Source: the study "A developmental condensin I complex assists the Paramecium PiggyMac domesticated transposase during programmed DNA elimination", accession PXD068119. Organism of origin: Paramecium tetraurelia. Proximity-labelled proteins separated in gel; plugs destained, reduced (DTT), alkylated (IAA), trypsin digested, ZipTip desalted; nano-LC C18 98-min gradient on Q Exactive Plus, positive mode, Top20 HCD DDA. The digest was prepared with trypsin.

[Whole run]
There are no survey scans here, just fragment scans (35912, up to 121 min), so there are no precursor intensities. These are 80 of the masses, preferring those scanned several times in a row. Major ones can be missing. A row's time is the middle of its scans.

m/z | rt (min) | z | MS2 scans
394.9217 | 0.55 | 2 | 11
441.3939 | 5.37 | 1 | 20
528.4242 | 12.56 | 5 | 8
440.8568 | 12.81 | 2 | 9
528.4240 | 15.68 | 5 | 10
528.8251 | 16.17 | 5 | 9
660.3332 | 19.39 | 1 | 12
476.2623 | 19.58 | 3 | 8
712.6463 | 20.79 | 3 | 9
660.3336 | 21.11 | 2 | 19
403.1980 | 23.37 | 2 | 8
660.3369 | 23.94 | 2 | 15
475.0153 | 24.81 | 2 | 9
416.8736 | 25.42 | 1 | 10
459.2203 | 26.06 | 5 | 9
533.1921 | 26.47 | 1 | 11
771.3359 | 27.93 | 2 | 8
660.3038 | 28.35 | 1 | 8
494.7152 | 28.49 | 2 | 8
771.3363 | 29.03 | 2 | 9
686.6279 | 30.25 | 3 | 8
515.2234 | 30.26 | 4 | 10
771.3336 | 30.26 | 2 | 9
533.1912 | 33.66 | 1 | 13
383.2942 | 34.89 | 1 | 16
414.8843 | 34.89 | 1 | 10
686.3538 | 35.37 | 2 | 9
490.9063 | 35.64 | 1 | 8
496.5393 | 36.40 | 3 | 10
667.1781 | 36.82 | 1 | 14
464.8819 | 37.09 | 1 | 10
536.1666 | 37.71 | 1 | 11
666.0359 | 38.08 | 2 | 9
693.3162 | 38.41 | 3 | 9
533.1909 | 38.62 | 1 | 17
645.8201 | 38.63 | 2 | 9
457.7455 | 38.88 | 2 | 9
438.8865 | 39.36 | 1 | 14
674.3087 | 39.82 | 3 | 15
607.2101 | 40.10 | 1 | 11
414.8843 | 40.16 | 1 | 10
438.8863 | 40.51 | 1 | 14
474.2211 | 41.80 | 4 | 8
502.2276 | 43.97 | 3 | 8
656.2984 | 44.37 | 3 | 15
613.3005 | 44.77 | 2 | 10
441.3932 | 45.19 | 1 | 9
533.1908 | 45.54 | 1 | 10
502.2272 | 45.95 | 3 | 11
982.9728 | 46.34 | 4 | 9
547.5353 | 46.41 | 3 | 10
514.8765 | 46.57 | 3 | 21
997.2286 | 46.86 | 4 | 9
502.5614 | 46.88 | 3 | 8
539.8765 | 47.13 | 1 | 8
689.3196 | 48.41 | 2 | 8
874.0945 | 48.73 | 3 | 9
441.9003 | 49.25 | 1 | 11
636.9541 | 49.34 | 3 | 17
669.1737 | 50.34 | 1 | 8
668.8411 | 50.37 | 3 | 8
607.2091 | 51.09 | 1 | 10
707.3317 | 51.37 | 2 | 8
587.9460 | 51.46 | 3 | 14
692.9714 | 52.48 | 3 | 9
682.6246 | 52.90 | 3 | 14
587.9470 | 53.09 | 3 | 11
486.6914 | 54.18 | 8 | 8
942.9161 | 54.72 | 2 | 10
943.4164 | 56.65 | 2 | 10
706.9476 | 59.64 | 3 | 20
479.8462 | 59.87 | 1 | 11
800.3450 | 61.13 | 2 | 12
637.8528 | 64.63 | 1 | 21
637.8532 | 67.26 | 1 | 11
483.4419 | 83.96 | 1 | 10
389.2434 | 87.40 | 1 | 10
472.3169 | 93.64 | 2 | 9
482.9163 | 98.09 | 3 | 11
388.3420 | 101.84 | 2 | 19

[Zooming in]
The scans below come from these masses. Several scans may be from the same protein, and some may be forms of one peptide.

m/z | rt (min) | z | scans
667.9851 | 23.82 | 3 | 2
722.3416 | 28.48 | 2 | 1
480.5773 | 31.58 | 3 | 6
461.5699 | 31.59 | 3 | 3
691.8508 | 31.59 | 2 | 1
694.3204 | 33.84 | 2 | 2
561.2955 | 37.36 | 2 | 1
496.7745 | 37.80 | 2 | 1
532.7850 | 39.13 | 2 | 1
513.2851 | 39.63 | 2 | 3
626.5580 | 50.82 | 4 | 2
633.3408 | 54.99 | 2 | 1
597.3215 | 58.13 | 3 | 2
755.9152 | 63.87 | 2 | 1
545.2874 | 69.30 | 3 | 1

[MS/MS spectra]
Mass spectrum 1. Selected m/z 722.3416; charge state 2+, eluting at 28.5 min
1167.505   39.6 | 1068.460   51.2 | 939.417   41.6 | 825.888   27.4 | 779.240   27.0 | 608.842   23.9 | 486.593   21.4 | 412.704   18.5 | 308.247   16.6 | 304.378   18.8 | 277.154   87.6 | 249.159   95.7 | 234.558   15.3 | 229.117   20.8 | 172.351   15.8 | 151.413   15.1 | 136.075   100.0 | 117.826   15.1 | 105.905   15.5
Candidate: YLVEYSNNE[+57.0215]QK [35%]
Explained peaks:
mz,ion
136.075,Imm-Y
229.117,internal VE
249.159,a2
277.154,b2
939.417,y7
1068.460,y8
1167.505,y9

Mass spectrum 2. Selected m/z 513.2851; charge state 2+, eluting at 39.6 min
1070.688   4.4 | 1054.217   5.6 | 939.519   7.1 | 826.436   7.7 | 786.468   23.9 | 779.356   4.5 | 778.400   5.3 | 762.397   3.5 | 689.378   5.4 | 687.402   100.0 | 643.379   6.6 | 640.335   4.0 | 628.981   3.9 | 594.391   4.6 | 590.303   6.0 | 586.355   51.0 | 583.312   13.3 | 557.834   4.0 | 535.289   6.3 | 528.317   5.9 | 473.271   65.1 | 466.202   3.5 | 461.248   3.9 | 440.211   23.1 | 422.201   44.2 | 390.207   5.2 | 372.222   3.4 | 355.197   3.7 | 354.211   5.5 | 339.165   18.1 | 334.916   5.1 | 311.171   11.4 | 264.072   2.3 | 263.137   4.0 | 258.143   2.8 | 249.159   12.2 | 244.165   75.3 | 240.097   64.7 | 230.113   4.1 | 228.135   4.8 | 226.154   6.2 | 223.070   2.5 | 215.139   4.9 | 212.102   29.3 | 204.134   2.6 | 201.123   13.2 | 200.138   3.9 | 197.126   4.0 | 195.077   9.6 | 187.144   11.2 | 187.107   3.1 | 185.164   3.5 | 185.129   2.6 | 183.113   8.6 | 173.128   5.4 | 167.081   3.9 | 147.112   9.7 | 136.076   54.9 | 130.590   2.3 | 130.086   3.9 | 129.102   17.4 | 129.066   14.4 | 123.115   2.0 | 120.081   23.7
Candidate: [-17.0265]-QQVTITQPK [99%]
Explained peaks:
mz,ion
129.102,y1-H2O
130.086,y1-NH3
147.112,y1
173.128,internal VT-CO
183.113,internal VT-H2O
187.144,internal TI-CO
197.126,internal TI-H2O
201.123,internal VT
212.102,a2
215.139,internal TI
223.070,b2-NH3
226.154,y2-H2O
228.135,y4-H2O++
230.113,internal TQ
240.097,b2
244.165,y2
311.171,a3
339.165,b3
354.211,y3-H2O
355.197,y3-NH3
372.222,y3
422.201,b4-H2O
440.211,b4
473.271,y4
535.289,b5-H2O
586.355,y5
687.402,y6
786.468,y7

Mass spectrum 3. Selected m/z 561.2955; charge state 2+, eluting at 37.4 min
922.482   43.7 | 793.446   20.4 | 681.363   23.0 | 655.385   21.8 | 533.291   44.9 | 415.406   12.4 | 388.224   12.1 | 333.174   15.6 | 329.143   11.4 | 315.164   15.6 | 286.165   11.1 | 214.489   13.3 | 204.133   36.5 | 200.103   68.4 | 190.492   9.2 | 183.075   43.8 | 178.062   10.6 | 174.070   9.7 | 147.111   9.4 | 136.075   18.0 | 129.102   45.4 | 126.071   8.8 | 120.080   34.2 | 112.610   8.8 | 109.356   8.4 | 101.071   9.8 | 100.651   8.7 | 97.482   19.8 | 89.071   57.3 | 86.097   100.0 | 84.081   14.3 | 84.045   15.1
Candidate: AQELFTVE[+57.0215]K [75%]
Explained peaks:
mz,ion
84.045,Imm-E-H2O
84.081,Imm-K-NH3
86.097,Imm-L/I
101.071,Imm-Q
120.080,Imm-F
129.102,y1-H2O
147.111,y1
183.075,b2-NH3
200.103,b2
315.164,y2-H2O
329.143,b3
333.174,y2
388.224,y6-H2O++
533.291,y4
793.446,y6
922.482,y7

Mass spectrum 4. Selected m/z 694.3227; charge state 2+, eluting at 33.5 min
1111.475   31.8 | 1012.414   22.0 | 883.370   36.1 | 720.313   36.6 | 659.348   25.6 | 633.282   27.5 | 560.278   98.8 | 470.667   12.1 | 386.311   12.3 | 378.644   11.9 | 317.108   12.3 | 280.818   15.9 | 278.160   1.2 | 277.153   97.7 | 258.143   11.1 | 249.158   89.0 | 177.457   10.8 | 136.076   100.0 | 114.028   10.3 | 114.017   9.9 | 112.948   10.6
Candidate: YLVEYSNN[+0.9840]EQK [35%]; else YLVEYSN[+0.9840]NEQK [30%]; else YLVEYSNNEQ[+0.9840]K [30%]
Localization is not certain.
Explained peaks under the best match:
mz,ion
136.076,Imm-Y
249.158,a2
258.143,y2-NH3
277.153,b2
317.108,internal SNN[+0.9840]
633.282,y5
720.313,y6
883.370,y7
1012.414,y8
1111.475,y9

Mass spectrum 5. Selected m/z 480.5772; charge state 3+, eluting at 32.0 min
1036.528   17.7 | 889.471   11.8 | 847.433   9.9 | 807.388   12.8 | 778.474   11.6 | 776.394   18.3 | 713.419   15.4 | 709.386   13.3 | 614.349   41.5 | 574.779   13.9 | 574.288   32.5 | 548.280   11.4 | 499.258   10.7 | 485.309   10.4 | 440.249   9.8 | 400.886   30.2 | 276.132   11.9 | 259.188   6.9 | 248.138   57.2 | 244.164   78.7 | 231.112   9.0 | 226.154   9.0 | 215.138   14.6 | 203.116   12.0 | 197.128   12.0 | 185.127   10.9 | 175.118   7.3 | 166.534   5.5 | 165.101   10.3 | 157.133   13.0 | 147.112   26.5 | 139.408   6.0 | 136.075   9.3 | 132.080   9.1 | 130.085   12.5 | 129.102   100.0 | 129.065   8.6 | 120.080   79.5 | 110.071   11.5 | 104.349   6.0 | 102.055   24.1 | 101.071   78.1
Candidate: [+57.0215]-AFQFEEVKEQK [75%]
Explained peaks:
mz,ion
101.071,a1
102.055,Imm-E
120.080,Imm-F
129.065,b1
129.102,y1-H2O
130.085,y1-NH3
147.112,y1
248.138,a2
276.132,b2
574.288,y9-NH3++
614.349,y5-NH3
889.471,y7
1036.528,b8

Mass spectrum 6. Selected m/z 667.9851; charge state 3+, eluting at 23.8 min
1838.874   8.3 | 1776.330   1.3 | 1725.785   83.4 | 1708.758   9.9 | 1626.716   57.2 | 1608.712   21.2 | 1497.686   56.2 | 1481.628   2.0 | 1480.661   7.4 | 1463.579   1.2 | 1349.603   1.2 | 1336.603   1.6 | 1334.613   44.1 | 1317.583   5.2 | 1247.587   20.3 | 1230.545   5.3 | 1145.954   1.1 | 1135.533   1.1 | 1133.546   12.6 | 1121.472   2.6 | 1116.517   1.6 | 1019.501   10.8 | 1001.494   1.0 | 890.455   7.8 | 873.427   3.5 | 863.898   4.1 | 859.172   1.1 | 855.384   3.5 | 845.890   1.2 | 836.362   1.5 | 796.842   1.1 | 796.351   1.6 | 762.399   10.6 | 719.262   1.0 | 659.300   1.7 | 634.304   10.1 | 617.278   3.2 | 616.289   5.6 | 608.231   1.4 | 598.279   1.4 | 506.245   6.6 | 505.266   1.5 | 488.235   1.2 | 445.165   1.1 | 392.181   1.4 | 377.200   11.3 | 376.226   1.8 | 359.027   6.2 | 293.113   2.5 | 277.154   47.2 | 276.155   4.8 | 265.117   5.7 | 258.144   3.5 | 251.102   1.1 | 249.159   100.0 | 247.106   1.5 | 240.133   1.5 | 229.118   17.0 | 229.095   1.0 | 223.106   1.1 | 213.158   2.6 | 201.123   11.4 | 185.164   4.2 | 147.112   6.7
Candidate: YLVEYSNNEQKQETEK [99%]
Explained peaks:
mz,ion
147.112,y1
185.164,internal LV-CO
201.123,internal VE-CO
213.158,internal LV
223.106,internal YS-CO
229.118,internal VE
249.159,a2
251.102,internal YS
258.144,y2-H2O
265.117,internal EY-CO
276.155,y2
277.154,b2
293.113,internal EY
376.226,b3
377.200,y3
392.181,internal VEY
445.165,internal SNNE
488.235,y4-H2O
505.266,b4
506.245,y4
616.289,y5-H2O
617.278,y5-NH3
634.304,y5
659.300,y11-NH3++
762.399,y6
855.384,b14-NH3++
863.898,b14++
873.427,y7-NH3
890.455,y7
1001.494,y8-H2O
1019.501,y8
1116.517,y9-NH3
1133.546,y9
1230.545,y10-NH3
1247.587,y10
1317.583,y11-NH3
1334.613,y11
1480.661,y12-NH3
1497.686,y12
1608.712,b13-NH3
1626.716,y13
1725.785,y14
1838.874,y15

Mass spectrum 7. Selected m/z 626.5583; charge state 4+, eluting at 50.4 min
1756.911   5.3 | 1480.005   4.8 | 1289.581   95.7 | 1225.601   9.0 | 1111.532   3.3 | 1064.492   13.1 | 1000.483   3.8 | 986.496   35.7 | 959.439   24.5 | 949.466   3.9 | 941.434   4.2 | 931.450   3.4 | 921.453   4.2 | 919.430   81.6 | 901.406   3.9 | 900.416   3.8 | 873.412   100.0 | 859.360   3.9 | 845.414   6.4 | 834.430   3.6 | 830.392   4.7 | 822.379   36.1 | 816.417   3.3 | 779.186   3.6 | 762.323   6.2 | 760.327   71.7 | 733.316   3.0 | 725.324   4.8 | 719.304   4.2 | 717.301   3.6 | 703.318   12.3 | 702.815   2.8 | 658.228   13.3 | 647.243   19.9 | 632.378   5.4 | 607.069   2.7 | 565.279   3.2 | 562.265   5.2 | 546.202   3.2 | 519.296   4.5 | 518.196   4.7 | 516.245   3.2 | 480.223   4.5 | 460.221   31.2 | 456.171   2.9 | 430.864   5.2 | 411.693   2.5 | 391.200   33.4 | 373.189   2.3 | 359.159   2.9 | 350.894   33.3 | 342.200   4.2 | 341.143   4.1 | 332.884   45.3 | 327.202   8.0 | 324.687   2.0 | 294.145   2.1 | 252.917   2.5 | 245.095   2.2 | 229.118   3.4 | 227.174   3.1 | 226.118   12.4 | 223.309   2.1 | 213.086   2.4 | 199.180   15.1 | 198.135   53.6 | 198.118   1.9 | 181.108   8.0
Candidate: KNDC[+57.0215]ELILIDPQDDSDIKPM[+15.9949]K [99%]
Explained peaks:
mz,ion
199.180,internal LI-CO
213.086,internal DP
226.118,b2-NH3
227.174,internal LI
229.118,internal ID
245.095,internal PM[+15.9949]
294.145,y2
327.202,y3-CH4SO
341.143,b3-NH3
342.200,internal LID
373.189,y3-H2O
391.200,y3
456.171,internal DPQD
516.245,internal C[+57.0215]ELI
518.196,b4
519.296,y4
632.378,y5
647.243,b5
658.228,internal PQDDSD
702.815,y12++
760.327,b6
816.417,y7-H2O
834.430,y7
845.414,a7
873.412,b7
931.450,y8-H2O
949.466,y8
986.496,b8
1064.492,y9
1225.601,y11-CH4SO

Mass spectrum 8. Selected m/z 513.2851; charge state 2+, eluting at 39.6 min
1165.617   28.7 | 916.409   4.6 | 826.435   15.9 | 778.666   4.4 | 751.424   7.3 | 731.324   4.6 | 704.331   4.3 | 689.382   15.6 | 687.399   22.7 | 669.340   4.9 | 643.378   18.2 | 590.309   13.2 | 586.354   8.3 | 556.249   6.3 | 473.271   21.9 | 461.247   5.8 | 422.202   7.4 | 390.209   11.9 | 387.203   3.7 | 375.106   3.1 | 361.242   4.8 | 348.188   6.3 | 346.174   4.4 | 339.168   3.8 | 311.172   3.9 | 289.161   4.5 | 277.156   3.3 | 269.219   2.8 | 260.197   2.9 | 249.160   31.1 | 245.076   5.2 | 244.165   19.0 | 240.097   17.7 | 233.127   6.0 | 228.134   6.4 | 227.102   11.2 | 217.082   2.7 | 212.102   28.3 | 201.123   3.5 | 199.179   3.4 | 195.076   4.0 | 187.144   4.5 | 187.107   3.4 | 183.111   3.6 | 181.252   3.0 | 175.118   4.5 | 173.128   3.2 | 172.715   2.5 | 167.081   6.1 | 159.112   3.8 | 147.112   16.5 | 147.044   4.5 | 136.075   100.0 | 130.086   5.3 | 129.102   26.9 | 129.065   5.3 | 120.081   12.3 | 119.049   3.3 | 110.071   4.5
Same precursor as scan 2 and at about the same time. The peaks in common include scan 2's b2, b3, y1, y2, y4, y5 and y6.
Candidate: [-17.0265]-QQVTITQPK [99%]
Explained peaks:
mz,ion
129.102,y1-H2O
130.086,y1-NH3
147.112,y1
212.102,a2
228.134,y4-H2O++
240.097,b2
244.165,y2
311.172,a3
339.168,b3
422.202,b4-H2O
473.271,y4
586.354,y5
687.399,y6

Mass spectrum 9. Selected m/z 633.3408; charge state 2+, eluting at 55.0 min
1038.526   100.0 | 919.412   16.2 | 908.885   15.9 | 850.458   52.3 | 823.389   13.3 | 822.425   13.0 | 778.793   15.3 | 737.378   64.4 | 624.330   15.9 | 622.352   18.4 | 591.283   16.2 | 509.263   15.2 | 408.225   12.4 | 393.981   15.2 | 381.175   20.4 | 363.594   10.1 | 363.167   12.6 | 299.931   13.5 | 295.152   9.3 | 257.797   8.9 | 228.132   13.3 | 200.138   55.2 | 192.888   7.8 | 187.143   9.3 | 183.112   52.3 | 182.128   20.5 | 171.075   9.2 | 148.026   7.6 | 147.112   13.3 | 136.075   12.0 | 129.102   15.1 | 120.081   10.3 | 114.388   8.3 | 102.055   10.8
Candidate: QVSTLDLTNFK [99%]
Explained peaks:
mz,ion
120.081,Imm-F
129.102,y1-H2O
147.112,y1
200.138,a2
228.132,b2
408.225,y3
509.263,y4
622.352,y5
624.330,parent-H2O++
737.378,y6
850.458,y7
1038.526,y9

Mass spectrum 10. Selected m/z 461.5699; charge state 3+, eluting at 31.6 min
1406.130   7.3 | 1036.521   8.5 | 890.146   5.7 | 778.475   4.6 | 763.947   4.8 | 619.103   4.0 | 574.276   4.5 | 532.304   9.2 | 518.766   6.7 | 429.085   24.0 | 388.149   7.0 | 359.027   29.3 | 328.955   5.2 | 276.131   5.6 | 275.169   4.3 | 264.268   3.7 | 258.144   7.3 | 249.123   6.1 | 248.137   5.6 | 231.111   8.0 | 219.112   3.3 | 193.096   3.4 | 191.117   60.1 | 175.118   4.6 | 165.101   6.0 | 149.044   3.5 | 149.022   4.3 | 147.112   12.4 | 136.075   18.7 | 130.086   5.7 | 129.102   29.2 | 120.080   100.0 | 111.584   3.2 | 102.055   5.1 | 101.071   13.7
Candidate: AFQFEEVKEQK [99%]
Explained peaks:
mz,ion
101.071,Imm-Q
102.055,Imm-E
120.080,Imm-F
129.102,y1-H2O
130.086,y1-NH3
147.112,y1
191.117,a2
219.112,b2
248.137,internal FQ-CO
258.144,y2-NH3
275.169,y2
276.131,internal FQ
518.766,y8++
532.304,y4
574.276,y9-NH3++
1036.521,y8

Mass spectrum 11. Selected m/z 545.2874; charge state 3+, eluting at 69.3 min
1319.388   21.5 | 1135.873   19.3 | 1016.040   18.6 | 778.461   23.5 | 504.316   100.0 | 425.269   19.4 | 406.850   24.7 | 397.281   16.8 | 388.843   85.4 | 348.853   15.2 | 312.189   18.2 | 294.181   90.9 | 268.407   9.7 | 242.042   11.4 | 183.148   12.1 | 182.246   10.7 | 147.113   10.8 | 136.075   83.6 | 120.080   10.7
Candidate: LPTIPSDENYPIFK [90%]
Explained peaks:
mz,ion
120.080,Imm-F
136.075,Imm-Y
147.113,y1
183.148,a2
294.181,y2
312.189,b3
397.281,a4
425.269,b4
504.316,y4

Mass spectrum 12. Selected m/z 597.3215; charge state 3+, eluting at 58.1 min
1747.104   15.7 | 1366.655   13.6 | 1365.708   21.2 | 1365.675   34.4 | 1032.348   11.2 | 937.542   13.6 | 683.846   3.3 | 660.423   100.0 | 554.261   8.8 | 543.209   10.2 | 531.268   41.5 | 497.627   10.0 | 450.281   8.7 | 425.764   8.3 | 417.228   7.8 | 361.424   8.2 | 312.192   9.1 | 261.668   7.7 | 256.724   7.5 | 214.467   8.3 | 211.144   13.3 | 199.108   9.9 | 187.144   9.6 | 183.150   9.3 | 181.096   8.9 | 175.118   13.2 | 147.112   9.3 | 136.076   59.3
Against scan 11, this peptide measures about 156.10 Da heavier. Shared peaks include scan 11's b3. Moved by the same mass: scan 11's y2 to 450.281 (y3 here), y4 to 660.423 (y5 here).
Candidate: LPTIPSDENYPIFKR [99%]
Explained peaks:
mz,ion
136.076,Imm-Y
175.118,y1
181.096,internal PT-H2O
183.150,a2
199.108,internal PT
211.144,b2
312.192,b3
450.281,y3
660.423,y5
1365.675,y11

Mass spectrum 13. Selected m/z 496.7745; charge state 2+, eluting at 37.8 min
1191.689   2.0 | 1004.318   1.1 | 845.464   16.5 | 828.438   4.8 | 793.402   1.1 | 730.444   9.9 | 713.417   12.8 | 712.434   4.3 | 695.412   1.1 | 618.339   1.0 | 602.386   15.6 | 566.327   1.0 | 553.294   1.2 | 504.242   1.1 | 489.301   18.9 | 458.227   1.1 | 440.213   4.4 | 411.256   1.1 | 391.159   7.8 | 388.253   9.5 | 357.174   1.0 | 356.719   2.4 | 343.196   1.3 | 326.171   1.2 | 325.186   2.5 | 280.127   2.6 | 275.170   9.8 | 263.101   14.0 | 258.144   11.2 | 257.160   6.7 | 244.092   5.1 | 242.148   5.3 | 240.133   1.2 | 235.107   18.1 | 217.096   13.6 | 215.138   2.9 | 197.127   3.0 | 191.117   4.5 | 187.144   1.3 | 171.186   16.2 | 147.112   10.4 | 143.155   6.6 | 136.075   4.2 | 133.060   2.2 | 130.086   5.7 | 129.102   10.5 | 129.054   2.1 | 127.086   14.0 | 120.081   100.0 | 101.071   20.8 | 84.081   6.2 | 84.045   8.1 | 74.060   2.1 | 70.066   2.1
Candidate: FDQLTLQK [99%]
Explained peaks:
mz,ion
74.060,Imm-T
84.045,Imm-Q-NH3
84.081,Imm-K-NH3
101.071,Imm-Q
120.081,Imm-F
129.102,y1-H2O
130.086,y1-NH3
147.112,y1
187.144,internal LT-CO
197.127,internal LT-H2O
215.138,internal LT
235.107,a2
242.148,internal QL
244.092,internal DQ
257.160,y2-H2O
258.144,y2-NH3
263.101,b2
275.170,y2
325.186,internal QLT-H2O
343.196,internal QLT
356.719,y6-H2O++
357.174,internal DQL
388.253,y3
391.159,b3
489.301,y4
504.242,b4
602.386,y5
712.434,y6-H2O
713.417,y6-NH3
730.444,y6
845.464,y7

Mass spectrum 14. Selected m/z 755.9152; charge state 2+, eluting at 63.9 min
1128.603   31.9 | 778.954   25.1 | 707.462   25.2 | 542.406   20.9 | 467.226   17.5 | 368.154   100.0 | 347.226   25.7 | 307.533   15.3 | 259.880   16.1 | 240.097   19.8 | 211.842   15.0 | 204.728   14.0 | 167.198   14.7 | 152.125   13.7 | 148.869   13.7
Candidate: [-17.0265]-QQQVQNQTLLSLK [90%]
Explained peaks:
mz,ion
240.097,b2
347.226,y3
368.154,b3
467.226,b4

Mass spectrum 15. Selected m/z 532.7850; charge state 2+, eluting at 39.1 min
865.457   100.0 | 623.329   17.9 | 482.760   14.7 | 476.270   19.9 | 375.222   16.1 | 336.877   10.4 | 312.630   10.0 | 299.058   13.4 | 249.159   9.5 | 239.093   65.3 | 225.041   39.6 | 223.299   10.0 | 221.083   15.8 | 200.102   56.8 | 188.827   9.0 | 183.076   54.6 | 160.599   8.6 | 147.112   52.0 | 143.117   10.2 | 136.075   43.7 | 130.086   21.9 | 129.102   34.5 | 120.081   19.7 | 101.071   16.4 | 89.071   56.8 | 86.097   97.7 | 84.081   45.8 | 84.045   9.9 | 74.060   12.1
Candidate: AQELFTVEK [99%]
Explained peaks:
mz,ion
74.060,Imm-T
84.045,Imm-E-H2O
84.081,Imm-K-NH3
86.097,Imm-L/I
101.071,Imm-Q
120.081,Imm-F
129.102,y1-H2O
130.086,y1-NH3
147.112,y1
183.076,b2-NH3
200.102,b2
375.222,y3
476.270,y4
623.329,y5
865.457,y7

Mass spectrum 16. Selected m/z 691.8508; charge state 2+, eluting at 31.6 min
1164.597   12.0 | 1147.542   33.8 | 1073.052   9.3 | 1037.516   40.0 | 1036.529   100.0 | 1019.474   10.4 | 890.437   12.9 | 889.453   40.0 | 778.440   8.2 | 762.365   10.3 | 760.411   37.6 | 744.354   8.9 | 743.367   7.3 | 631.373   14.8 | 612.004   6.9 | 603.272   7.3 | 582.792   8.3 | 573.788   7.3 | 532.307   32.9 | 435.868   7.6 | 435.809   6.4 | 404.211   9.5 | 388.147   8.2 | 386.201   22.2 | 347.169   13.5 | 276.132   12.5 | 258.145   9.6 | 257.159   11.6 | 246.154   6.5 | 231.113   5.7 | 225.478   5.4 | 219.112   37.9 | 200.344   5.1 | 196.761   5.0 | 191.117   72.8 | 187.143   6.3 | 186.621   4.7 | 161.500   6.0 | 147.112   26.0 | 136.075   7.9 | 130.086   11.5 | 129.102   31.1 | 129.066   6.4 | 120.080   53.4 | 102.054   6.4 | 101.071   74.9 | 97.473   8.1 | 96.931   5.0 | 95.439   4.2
Same neutral mass as scan 10, at another charge and at about the same time. Recurring here: scan 10's b2, y1, y4 and y8.
Candidate: AFQFEEVKEQK [99%]
Explained peaks:
mz,ion
101.071,Imm-Q
102.054,Imm-E
120.080,Imm-F
129.102,y1-H2O
130.086,y1-NH3
147.112,y1
191.117,a2
219.112,b2
257.159,y2-H2O
258.145,y2-NH3
276.132,internal FQ
347.169,b3
386.201,y3-H2O
404.211,y3
532.307,y4
573.788,y9-H2O++
582.792,y9++
631.373,y5
760.411,y6
889.453,y7
1036.529,y8
1147.542,y9-NH3
1164.597,y9

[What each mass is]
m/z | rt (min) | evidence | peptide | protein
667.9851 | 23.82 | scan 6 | YLVEYSNNEQKQETEK | SH2 domain-containing protein (A0DHH5)
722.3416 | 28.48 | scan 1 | YLVEYSNNE[+57.0215]QK (only a guess) | SH2 domain-containing protein (A0DHH5), if the peptide is right
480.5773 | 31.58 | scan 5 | [+57.0215]-AFQFEEVKEQK (uncertain) | SH2 domain-containing protein (A0DHH5), if the peptide is right
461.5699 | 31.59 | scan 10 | AFQFEEVKEQK | SH2 domain-containing protein (A0DHH5)
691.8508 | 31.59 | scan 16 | AFQFEEVKEQK | SH2 domain-containing protein (A0DHH5)
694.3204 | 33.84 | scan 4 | YLVEYSNN[+0.9840]EQK (site uncertain) | SH2 domain-containing protein (A0DHH5)
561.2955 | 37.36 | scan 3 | AQELFTVE[+57.0215]K (uncertain) | SH2 domain-containing protein (A0DHH5), if the peptide is right
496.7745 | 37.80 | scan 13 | FDQLTLQK | SH2 domain-containing protein (A0DHH5)
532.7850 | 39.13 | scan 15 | AQELFTVEK | SH2 domain-containing protein (A0DHH5)
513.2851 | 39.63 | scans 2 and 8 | [-17.0265]-QQVTITQPK | SH2 domain-containing protein (A0DHH5)
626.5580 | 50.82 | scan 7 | KNDC[+57.0215]ELILIDPQDDSDIKPM[+15.9949]K | SH2 domain-containing protein (A0DHH5)
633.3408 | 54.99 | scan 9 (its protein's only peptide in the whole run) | QVSTLDLTNFK | Large ribosomal subunit protein uL15/eL18 domain-containing protein (A0C4B5) (rests on one peptide)
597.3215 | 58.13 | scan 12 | LPTIPSDENYPIFKR | SH2 domain-containing protein (A0DHH5)
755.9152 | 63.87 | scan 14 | [-17.0265]-QQQVQNQTLLSLK | SH2 domain-containing protein (A0DHH5)
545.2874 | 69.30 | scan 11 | LPTIPSDENYPIFK | SH2 domain-containing protein (A0DHH5)

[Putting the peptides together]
- Scans 2, 4, 6, 7, 8, 10, 11, 12, 13, 14, 15 and 16: 10 peptides of SH2 domain-containing protein (GSPATT00016879001, A0DHH5). These scans cover residues 5-25, 39-54, 77-84, 101-115, 173-185, 302-312, 373-381 and 400-408 of its 467 residues. Scans 1, 3 and 5 may belong here too.